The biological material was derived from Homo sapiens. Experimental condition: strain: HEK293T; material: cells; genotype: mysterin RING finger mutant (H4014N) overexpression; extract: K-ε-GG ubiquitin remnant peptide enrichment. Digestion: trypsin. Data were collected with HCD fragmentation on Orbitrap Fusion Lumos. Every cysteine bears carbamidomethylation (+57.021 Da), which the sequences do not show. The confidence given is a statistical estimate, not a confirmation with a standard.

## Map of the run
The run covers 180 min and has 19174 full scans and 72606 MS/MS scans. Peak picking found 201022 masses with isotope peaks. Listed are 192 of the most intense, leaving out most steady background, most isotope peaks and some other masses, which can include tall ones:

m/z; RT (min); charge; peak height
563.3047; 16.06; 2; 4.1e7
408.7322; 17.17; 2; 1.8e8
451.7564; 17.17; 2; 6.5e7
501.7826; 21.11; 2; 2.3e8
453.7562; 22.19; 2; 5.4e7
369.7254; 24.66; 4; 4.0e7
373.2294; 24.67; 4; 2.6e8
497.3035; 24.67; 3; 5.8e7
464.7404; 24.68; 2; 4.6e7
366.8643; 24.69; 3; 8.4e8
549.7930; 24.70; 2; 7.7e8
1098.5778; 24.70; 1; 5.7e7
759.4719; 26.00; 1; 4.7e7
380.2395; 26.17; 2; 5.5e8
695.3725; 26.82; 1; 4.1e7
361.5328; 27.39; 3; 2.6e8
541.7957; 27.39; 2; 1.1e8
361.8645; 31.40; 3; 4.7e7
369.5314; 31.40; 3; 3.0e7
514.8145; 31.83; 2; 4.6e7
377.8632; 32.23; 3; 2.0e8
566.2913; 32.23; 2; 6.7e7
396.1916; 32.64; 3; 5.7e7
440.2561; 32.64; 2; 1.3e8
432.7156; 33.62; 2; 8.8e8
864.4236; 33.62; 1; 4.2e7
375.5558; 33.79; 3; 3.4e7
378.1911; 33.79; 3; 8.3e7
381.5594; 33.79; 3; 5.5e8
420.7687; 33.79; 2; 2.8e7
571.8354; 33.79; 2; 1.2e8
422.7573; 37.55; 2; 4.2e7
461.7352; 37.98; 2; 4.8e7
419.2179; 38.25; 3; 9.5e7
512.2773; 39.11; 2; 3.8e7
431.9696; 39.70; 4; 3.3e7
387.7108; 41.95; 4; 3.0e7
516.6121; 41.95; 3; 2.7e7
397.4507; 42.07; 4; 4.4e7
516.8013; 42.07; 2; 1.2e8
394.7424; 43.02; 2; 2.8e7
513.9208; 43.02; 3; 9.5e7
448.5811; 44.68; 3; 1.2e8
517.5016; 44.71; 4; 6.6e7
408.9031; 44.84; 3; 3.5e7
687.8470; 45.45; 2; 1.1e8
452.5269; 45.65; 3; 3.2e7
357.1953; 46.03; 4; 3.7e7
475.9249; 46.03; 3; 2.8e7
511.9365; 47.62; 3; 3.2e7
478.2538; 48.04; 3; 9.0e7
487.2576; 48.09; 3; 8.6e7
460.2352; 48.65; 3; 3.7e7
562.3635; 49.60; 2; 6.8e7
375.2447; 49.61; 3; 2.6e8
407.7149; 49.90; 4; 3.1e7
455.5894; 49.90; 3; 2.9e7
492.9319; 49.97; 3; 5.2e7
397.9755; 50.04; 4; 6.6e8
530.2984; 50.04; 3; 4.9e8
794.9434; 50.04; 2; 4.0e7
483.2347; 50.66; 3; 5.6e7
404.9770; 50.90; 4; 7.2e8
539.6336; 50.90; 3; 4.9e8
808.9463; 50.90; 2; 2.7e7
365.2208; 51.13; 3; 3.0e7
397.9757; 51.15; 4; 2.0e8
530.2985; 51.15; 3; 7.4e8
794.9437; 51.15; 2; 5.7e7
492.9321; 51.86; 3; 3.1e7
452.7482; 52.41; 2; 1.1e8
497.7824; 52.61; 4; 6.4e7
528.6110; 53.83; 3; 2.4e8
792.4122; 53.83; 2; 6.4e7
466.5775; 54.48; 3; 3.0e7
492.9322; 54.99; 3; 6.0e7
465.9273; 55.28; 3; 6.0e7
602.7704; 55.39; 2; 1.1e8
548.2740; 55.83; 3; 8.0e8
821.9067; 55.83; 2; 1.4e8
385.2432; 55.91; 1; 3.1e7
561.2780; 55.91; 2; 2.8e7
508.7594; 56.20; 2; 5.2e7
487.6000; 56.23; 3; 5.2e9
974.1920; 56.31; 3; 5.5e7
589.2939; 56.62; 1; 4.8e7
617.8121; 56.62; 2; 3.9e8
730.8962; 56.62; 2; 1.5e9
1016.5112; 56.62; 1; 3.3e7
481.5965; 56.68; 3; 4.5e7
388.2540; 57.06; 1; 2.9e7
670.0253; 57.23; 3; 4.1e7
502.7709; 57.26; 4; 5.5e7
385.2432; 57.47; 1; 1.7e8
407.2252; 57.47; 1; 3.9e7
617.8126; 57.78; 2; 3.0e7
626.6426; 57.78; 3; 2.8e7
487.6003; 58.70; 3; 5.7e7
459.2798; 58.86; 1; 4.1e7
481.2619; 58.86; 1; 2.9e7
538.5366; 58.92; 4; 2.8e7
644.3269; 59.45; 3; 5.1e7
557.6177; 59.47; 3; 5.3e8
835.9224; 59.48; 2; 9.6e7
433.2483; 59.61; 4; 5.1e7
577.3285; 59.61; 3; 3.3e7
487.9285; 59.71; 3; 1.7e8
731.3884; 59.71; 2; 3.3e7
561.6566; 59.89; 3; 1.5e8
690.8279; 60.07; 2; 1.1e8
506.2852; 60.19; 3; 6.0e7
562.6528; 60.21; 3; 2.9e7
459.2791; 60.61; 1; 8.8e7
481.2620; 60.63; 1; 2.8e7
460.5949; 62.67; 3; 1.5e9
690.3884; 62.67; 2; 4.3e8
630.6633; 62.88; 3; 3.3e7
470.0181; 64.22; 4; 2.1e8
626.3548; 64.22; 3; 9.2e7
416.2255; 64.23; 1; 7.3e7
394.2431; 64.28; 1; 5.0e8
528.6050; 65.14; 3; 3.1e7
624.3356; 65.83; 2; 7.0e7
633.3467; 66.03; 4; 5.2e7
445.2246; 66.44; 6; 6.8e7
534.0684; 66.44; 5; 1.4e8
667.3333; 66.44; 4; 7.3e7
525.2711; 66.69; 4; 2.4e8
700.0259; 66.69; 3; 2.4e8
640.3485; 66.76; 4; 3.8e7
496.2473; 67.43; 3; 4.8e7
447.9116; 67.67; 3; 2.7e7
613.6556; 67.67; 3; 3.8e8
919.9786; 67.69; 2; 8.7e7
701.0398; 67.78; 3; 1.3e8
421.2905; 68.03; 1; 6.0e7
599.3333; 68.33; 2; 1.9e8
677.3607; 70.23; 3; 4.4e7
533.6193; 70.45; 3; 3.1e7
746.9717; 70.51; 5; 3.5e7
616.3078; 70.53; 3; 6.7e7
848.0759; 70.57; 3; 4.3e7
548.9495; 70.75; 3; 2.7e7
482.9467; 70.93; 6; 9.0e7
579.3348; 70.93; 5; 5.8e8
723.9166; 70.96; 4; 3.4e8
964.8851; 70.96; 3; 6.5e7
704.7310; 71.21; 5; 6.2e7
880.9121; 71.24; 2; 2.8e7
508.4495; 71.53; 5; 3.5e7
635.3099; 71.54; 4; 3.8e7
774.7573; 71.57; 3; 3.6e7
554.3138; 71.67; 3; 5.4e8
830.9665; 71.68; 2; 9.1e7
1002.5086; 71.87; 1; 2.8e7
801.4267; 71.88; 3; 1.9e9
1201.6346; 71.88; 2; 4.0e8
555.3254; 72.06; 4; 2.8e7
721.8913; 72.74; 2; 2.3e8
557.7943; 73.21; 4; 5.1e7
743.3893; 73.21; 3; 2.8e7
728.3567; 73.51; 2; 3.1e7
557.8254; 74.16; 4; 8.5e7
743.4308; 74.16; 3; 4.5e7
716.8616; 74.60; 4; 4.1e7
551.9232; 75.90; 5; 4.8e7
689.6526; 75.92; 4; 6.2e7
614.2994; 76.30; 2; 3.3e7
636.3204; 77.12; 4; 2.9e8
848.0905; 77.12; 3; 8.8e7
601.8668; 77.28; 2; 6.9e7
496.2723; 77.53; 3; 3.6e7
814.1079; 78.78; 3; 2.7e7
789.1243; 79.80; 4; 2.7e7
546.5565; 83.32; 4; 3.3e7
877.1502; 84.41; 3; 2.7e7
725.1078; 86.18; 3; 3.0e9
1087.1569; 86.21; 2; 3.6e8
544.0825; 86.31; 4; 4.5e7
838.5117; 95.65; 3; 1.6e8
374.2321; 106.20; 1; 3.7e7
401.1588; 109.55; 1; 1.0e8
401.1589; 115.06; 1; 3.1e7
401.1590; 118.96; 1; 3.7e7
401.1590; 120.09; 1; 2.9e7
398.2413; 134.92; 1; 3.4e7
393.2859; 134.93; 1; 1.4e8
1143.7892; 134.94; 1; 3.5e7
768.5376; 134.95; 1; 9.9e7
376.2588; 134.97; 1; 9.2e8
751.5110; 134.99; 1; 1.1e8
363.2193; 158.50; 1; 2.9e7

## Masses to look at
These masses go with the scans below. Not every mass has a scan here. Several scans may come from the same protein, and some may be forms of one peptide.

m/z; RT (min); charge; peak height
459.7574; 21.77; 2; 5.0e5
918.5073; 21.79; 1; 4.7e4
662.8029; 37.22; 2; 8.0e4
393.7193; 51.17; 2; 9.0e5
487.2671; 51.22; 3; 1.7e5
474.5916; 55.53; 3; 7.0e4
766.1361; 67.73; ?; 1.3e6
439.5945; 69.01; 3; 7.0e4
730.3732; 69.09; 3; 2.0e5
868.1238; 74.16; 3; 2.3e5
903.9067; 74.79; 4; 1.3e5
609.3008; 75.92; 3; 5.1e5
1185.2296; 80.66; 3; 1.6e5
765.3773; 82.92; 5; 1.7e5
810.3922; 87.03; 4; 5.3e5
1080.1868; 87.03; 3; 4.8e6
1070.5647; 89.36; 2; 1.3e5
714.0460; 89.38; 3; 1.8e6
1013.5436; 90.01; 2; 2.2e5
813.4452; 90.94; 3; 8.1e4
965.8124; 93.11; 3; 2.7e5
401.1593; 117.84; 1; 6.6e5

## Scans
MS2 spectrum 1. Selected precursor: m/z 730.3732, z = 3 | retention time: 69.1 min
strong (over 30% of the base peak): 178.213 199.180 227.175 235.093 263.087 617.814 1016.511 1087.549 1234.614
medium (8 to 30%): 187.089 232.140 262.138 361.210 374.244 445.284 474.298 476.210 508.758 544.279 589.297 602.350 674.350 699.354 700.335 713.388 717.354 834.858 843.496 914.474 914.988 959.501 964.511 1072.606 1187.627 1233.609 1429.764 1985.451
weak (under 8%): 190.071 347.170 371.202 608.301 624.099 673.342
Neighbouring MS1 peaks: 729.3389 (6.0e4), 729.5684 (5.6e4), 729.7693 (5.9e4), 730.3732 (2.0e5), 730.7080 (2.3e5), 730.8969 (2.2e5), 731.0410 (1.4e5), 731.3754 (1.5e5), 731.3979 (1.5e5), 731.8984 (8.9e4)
Assignment: MMVGNNLK[GG]DTQLQQIVDK, 99%
From: Calcineurin subunit B type 1 (PPP3R1, P63098)
Peak assignments: 235.09 a2, 262.14 y2, 263.09 b2, 361.21 y3, 474.30 y4, 602.35 y5, 713.39 y6-NH3, 843.50 y7, 914.47 y15(2+), 1072.61 y9, 1187.63 y10, 1429.76 y11

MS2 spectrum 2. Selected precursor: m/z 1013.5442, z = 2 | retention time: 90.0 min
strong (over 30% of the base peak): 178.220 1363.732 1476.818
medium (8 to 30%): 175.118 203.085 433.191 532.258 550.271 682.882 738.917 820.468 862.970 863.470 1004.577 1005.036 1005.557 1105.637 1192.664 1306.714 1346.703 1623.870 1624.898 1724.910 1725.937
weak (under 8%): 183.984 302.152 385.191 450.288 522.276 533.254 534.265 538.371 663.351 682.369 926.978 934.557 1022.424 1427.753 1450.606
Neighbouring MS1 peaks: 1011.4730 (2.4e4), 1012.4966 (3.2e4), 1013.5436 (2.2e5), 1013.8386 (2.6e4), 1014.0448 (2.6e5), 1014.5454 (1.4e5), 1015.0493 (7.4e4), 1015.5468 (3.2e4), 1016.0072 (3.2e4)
Assignment: MAVTFIGNSTAIQELFKR, 99%
From: Tubulin beta chain (TUBB, P07437)
Peak assignments: 175.12 y1, 203.09 b2, 302.15 b3, 385.19 b4-H2O, 450.29 y3, 522.28 a5, 532.26 b5-H2O, 550.27 b5, 663.35 b6, 682.37 y12(2+), 738.92 y13(2+), 820.47 y6, 862.97 y15(2+), 1004.58 y8, 1005.04 precursor-NH3(2+), 1105.64 y9, 1192.66 y10, 1306.71 y11, 1346.70 y12-NH3, 1363.73 y12, 1476.82 y13, 1623.87 y14, 1724.91 y15

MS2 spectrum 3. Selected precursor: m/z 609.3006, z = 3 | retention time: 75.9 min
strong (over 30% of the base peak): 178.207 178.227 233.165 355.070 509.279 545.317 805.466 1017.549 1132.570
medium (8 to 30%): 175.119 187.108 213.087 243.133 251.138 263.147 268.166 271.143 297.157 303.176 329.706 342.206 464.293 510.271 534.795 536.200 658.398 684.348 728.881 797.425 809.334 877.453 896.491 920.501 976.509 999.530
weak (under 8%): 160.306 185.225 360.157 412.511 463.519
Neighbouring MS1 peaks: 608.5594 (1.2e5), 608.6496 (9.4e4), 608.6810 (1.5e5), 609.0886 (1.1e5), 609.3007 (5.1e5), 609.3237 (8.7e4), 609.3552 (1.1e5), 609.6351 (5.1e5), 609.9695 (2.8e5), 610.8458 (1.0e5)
Assignment: IFGDNFDPDFIK[GG]QR, 99%
From: Serine/threonine-protein kinase Sgk3 (SGK3, Q96BR1)
Peak assignments: 175.12 y1, 213.09 int DP, 233.17 a2, 303.18 y2, 329.71 y4(2+), 360.16 int FDP, 509.28 y7(2+), 545.32 y3, 658.40 y4, 805.47 y5, 809.33 b7, 920.50 y6, 999.53 y7-H2O, 1017.55 y7, 1132.57 y8

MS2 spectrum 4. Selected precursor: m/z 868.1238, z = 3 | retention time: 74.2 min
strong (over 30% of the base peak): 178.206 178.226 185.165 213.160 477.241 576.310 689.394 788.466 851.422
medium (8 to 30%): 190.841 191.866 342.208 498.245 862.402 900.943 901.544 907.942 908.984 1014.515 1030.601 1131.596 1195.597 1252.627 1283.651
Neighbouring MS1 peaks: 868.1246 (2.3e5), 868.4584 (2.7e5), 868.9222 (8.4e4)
Assignment: VLEDSDLK[GG]KSDIDEIVLVGGSTR, 55%; alternatively VLEDSDLKK[GG]SDIDEIVLVGGSTR, 35%
The fragments leave the site open.
From: Endoplasmic reticulum chaperone BiP (HSPA5, P11021)
Peak assignments for the first candidate: 185.17 a2, 213.16 b2, 342.21 b3, 477.24 y5, 576.31 y6, 689.39 y7, 788.47 y8, 851.42 b14(2+), 901.54 y9, 907.94 b15(2+), 1014.52 b8, 1030.60 y10, 1195.60 y21(2+)

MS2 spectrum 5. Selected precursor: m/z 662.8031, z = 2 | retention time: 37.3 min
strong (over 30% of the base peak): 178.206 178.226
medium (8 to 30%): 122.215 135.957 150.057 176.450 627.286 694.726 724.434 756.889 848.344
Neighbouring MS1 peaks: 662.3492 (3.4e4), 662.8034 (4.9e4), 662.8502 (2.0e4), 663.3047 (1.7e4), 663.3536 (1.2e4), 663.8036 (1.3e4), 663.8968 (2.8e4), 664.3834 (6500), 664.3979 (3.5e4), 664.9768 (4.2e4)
Assignment: DIEMGMGNSKSR, 30%; alternatively something else, 70%
From: Short transient receptor potential channel 3 (TRPC3, Q13507), if the peptide is right
Peak assignments: 848.34 b8

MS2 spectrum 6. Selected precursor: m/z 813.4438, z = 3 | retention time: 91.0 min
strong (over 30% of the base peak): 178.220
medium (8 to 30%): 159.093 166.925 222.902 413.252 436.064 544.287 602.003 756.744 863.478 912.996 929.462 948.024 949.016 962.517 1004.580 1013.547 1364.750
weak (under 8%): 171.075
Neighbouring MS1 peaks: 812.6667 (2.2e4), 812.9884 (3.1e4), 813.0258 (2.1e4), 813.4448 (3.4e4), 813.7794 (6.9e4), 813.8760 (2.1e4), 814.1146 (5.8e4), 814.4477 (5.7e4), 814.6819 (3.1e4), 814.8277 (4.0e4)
Assignment: GLK[GG]MAVTFIGNSTAIQELFKR, 60%; alternatively something else, 40%
From: Tubulin beta chain (TUBB, P07437), if the peptide is right
Peak assignments: 413.25 b3, 544.29 b4, 756.74 y19(3+), 948.02 y17(2+), 962.52 b8, 1004.58 y8, 1013.55 y18(2+)

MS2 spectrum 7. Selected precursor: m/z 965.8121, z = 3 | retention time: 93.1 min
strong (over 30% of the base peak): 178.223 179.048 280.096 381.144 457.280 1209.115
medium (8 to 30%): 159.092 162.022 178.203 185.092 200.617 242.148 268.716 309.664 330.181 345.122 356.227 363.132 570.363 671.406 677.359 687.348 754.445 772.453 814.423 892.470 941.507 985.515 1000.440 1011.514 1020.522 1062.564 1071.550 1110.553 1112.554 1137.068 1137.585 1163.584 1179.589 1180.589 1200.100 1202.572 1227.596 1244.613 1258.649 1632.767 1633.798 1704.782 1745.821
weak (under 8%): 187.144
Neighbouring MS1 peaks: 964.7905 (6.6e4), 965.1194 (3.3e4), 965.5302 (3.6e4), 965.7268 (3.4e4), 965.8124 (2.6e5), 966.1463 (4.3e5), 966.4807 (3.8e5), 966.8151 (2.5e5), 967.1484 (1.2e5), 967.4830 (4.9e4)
Assignment: TLK[GG]LTTPTYGDLNHLVSATMSGVTTC, 90%
From: Tubulin beta chain (TUBB, P07437) (or a close relative)
Peak assignments: 179.05 y1, 187.14 a2, 280.10 y2, 356.23 int LK[GG], 363.13 y3-H2O, 381.14 y3, 457.28 b3, 570.36 b4, 671.41 b5, 754.45 b6-H2O, 772.45 b6, 941.51 b16(2+), 1020.52 b18(2+), 1062.56 b19-NH3(2+), 1200.10 b22-NH3(2+)

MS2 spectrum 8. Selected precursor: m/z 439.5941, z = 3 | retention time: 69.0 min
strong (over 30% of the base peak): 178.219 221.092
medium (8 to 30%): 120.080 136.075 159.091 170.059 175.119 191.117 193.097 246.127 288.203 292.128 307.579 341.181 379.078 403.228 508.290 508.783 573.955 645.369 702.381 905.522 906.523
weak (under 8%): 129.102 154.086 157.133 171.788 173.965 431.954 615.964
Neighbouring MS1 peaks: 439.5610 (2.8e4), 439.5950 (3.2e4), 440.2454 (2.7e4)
Assignment: VAIQFLK[GG]DIR, 99%
From: Sphingosine-1-phosphate lyase 1 (SGPL1, O95470)
Peak assignments: 120.08 Imm-F, 175.12 y1, 288.20 y2, 403.23 y3, 508.29 y7-H2O(2+), 508.78 y7-NH3(2+), 645.37 y4, 905.52 y6

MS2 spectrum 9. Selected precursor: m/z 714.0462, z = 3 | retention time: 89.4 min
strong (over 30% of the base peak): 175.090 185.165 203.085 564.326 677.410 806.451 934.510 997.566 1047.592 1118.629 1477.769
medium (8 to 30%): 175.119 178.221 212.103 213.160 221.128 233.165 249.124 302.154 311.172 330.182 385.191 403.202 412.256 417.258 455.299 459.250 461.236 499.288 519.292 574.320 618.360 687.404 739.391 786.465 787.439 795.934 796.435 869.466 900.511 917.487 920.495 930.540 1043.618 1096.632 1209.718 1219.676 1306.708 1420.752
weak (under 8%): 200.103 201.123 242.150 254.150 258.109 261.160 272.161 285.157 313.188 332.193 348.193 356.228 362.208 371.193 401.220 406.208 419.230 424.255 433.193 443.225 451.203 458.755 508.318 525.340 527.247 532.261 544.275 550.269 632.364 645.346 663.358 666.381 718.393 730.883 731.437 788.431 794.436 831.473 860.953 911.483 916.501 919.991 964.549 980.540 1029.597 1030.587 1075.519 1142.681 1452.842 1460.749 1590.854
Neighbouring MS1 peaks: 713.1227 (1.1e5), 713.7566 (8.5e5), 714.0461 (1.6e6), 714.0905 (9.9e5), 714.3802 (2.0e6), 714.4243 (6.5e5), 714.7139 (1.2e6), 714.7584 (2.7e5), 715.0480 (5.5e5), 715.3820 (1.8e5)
Relative to scan 2, the neutral mass is about 114.04 Da heavier. The peaks in common include that scan's b2, b3, b5, b6 and y1. Moved by the same mass: scan 2's y3 to 564.33, y6 to 934.51, y8 to 1118.63, y9 to 1219.68, y10 to 1306.71.
Assignment: MAVTFIGNSTAIQELFK[GG]R, 99%
From: Tubulin beta chain (TUBB, P07437)
Peak assignments: 175.09 a2, 175.12 y1, 201.12 int VT, 203.09 b2, 221.13 int TF-CO, 233.17 int FI-CO, 242.15 int IQ, 249.12 int TF, 254.15 int AVT-H2O, 258.11 int QE, 261.16 int FI, 272.16 int AVT, 285.16 int IGN, 302.15 b3, 313.19 int AIQ, 330.18 int VTF-H2O, 348.19 int VTF, 362.21 int TFI, 371.19 int IQE, 385.19 b4-H2O, 403.20 b4, 417.26 y2, 419.23 int AVTF, 458.76 y6-H2O(2+), 459.25 y6-NH3(2+), 532.26 b5-H2O, 550.27 b5, 564.33 y3, 645.35 b6-H2O, 663.36 b6, 677.41 y4, 730.88 y12-NH3(2+), 739.39 y12(2+), 795.93 y13(2+), 796.44 y13(2+) iso1, 806.45 y5, 860.95 y14-NH3(2+), 869.47 y14(2+), 911.48 y15-NH3(2+), 916.50 y6-H2O, 917.49 y6-NH3, 919.99 y15(2+), 920.50 y15(2+) iso1, 934.51 y6, 1047.59 y7, 1075.52 b11-H2O, 1118.63 y8, 1219.68 y9, 1306.71 y10, 1420.75 y11, 1460.75 y12-NH3, 1477.77 y12, 1590.85 y13

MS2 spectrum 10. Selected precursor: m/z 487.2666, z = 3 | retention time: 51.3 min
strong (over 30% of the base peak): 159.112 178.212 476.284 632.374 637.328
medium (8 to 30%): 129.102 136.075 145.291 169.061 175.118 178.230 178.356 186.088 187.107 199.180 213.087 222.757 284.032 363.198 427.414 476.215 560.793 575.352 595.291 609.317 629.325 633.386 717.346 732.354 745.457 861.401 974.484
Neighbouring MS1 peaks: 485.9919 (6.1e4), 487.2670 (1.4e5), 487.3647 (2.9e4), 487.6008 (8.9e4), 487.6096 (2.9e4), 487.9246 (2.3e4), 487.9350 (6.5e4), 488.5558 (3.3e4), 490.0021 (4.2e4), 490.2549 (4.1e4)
Assignment: ANASEK[GG]LGVLTSR, 99%
From: DDB1- and CUL4-associated factor 13 (DCAF13, Q9NV06)
Peak assignments: 169.06 b2-NH3, 175.12 y1, 186.09 b2, 363.20 y3, 476.28 y4, 575.35 y5, 632.37 y6, 745.46 y7

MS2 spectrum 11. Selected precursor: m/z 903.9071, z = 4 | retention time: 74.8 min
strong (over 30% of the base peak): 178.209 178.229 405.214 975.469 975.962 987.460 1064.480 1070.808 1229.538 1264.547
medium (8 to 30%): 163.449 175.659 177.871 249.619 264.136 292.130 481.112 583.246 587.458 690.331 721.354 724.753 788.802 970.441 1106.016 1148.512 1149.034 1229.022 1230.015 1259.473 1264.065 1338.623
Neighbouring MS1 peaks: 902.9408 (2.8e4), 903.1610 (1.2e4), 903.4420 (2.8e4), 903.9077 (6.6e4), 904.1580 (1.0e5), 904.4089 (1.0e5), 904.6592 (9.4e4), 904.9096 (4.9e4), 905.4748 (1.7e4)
Assignment: QYLPGNEQGVACSGSDPSWK[GG]CICTLSGFHSR, 90%
From: Probable cytosolic iron-sulfur protein assembly protein CIAO1 (CIAO1, O76071)
Peak assignments: 264.14 a2, 292.13 b2, 405.21 b3, 583.25 int PGNEQG, 690.33 y6, 970.44 b9-NH3, 975.47 y15(2+), 987.46 b9, 1064.48 y9, 1148.51 y19(2+), 1264.07 y21(2+)

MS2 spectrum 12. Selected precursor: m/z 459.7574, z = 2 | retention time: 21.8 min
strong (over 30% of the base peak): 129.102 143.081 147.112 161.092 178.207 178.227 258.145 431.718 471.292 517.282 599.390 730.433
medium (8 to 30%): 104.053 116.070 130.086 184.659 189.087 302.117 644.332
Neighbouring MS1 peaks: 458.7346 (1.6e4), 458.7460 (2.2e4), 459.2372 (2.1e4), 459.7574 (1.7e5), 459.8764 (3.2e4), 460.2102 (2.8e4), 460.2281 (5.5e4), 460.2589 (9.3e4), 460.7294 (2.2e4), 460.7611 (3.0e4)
Assignment: STMKPVQK, 95%
From: Endoplasmic reticulum chaperone BiP (HSPA5, P11021)
Peak assignments: 104.05 Imm-M, 129.10 y1-H2O, 130.09 y1-NH3, 147.11 y1, 161.09 a2, 189.09 b2, 258.15 y2-NH3, 302.12 b3-H2O, 471.29 y4, 599.39 y5, 644.33 b6, 730.43 y6

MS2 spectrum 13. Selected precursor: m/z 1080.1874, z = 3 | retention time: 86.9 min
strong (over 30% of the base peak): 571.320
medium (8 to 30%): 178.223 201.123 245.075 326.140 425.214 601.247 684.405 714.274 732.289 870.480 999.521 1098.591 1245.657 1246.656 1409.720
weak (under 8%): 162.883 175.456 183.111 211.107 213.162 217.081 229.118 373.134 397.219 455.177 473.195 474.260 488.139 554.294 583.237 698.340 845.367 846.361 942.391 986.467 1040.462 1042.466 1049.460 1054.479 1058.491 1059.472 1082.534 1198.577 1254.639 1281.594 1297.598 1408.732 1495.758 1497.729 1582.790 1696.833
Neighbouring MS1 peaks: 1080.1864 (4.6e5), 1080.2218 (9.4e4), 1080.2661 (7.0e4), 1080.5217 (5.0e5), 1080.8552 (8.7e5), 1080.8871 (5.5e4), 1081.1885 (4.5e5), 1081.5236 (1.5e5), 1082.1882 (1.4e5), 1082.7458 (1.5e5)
Assignment: EVDEQMLNVQNK[GG]NSSYFVEWIPNNVK, 99%
From: Tubulin beta chain (TUBB, P07437) (or a close relative)
Peak assignments: 201.12 a2, 211.11 b2-H2O, 217.08 int DE-CO, 229.12 b2, 245.08 int DE, 326.14 b3-H2O, 373.13 int DEQ, 425.21 int PNNV, 455.18 b4-H2O, 473.20 b4, 474.26 y4, 554.29 y5-NH3, 571.32 y5, 583.24 b5-H2O, 601.25 b5, 684.41 y6, 714.27 b6-H2O, 732.29 b6, 845.37 b7, 870.48 y7, 942.39 b8-NH3, 999.52 y8, 1040.46 b9-H2O, 1058.49 b9, 1082.53 y17-NH3(2+), 1098.59 y9, 1245.66 y10, 1246.66 y10 iso1, 1408.73 y11, 1495.76 y12, 1582.79 y13, 1696.83 y14

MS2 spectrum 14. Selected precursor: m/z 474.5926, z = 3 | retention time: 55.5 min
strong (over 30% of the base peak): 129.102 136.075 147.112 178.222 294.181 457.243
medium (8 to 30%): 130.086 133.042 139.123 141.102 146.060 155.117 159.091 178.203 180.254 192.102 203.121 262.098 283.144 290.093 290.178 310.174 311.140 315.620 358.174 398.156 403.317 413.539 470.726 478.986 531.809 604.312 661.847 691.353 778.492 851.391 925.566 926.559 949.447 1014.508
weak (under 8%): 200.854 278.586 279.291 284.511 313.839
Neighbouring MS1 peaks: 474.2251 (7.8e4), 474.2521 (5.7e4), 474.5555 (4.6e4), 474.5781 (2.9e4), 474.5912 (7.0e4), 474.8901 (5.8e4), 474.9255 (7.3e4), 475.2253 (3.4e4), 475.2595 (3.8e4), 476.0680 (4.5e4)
Assignment: VMEHFIK[GG]LYK, 99%
From: Endoplasmic reticulum chaperone BiP (HSPA5, P11021)
Peak assignments: 129.10 y1-H2O, 130.09 y1-NH3, 136.08 Imm-Y, 147.11 y1, 203.12 a2, 310.17 y2, 531.81 y7(2+), 661.85 y9(2+), 778.49 y5, 925.57 y6

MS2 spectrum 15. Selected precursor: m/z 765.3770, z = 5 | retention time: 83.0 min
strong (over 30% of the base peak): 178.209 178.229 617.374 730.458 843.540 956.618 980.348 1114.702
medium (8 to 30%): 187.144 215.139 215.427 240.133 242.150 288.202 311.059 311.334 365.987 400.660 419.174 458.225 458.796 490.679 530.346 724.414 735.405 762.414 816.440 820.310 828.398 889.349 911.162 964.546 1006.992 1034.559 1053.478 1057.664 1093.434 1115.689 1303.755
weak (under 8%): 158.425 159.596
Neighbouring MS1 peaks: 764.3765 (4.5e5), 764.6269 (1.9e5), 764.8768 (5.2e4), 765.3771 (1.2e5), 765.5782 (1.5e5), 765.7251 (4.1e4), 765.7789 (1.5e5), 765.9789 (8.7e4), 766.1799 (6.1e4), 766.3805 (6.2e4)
Assignment: KEAESCDCLQGFQLTHSLGGGTGSGMGTLLISK[GG]IR, 45%; alternatively KEAESCDCLQGFQLTHSLGGGTGSGMGTLLLSK[GG]IR, 45%
The sequence fits with Ile and with Leu.
From: Tubulin beta chain (TUBB, P07437) (or a close relative)
Peak assignments for the first candidate: 187.14 int LT-CO, 215.14 int LT, 240.13 b2-H2O, 242.15 int LQ, 288.20 y2, 458.23 b4, 490.68 b8(2+), 530.35 y3, 617.37 y4, 730.46 y5, 820.31 b7, 843.54 y6, 956.62 y7, 980.35 b8, 1057.66 y8, 1093.43 b9, 1114.70 y9

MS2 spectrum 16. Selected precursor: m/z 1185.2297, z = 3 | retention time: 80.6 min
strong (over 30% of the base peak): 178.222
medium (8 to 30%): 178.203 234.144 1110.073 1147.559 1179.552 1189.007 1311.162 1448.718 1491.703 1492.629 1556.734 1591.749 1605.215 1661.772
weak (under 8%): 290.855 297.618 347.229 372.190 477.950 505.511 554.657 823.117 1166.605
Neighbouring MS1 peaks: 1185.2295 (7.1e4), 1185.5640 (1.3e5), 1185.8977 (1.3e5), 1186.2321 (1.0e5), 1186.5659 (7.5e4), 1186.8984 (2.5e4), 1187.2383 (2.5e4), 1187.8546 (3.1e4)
Assignment: K[GG]EAESCDCLQGFQLTHSLGGGTGSGMGTLLISK, 30%; alternatively K[GG]EAESCDCLQGFQLTHSLGGGTGSGMGTLLLSK, 30%; alternatively something else, 40%
The sequence fits with Ile and with Leu.
From: Tubulin beta chain (TUBB, P07437) (or a close relative), if the peptide is right
Peak assignments for the first candidate: 234.14 y2, 347.23 y3, 372.19 b2, 1110.07 y23(2+), 1179.55 precursor-NH3(3+), 1491.70 y29(2+), 1591.75 y31(2+)

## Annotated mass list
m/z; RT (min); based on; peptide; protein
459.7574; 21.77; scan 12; STMKPVQK; HSPA5
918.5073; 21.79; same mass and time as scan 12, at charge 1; STMKPVQK; HSPA5
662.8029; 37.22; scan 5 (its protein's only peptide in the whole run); DIEMGMGNSKSR (only a guess); TRPC3, if the peptide is right (rests on one peptide)
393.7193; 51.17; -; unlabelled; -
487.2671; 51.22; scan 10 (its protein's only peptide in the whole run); ANASEK[GG]LGVLTSR; DCAF13 (rests on one peptide)
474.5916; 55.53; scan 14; VMEHFIK[GG]LYK; HSPA5
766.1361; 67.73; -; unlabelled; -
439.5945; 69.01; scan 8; VAIQFLK[GG]DIR; SGPL1
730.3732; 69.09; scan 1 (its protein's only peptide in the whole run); MMVGNNLK[GG]DTQLQQIVDK; PPP3R1 (rests on one peptide)
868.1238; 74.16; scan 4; VLEDSDLK[GG]KSDIDEIVLVGGSTR (site uncertain); HSPA5
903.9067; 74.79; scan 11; QYLPGNEQGVACSGSDPSWK[GG]CICTLSGFHSR; CIAO1
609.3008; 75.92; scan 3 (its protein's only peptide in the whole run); IFGDNFDPDFIK[GG]QR; SGK3 (rests on one peptide)
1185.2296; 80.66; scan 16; K[GG]EAESCDCLQGFQLTHSLGGGTGSGMGTLLISK (only a guess); TUBB (or a close relative), if the peptide is right
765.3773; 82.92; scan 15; KEAESCDCLQGFQLTHSLGGGTGSGMGTLLISK[GG]IR (I or L uncertain); TUBB (or a close relative)
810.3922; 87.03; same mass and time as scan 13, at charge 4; EVDEQMLNVQNK[GG]NSSYFVEWIPNNVK; TUBB (or a close relative)
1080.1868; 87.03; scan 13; EVDEQMLNVQNK[GG]NSSYFVEWIPNNVK; TUBB (or a close relative)
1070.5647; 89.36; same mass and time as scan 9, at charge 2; MAVTFIGNSTAIQELFK[GG]R; TUBB
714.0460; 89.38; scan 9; MAVTFIGNSTAIQELFK[GG]R; TUBB
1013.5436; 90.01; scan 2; MAVTFIGNSTAIQELFKR; TUBB
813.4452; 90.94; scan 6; GLK[GG]MAVTFIGNSTAIQELFKR (uncertain); TUBB, if the peptide is right
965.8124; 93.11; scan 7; TLK[GG]LTTPTYGDLNHLVSATMSGVTTC; TUBB (or a close relative)
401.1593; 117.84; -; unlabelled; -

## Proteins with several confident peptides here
- Scans 2, 7, 9, 13 and 15: 4 peptides of Tubulin beta chain (TUBB, P07437). These scans cover residues 122-156, 214-239, 325-350 and 363-380 of its 444 residues. 3 of the peptides could also come from a close relative. Scans 6 and 16 may belong here too.
- Scans 4, 12 and 14: 3 peptides of Endoplasmic reticulum chaperone BiP (HSPA5, P11021). These scans cover residues 262-271 and 337-367 of its 654 residues.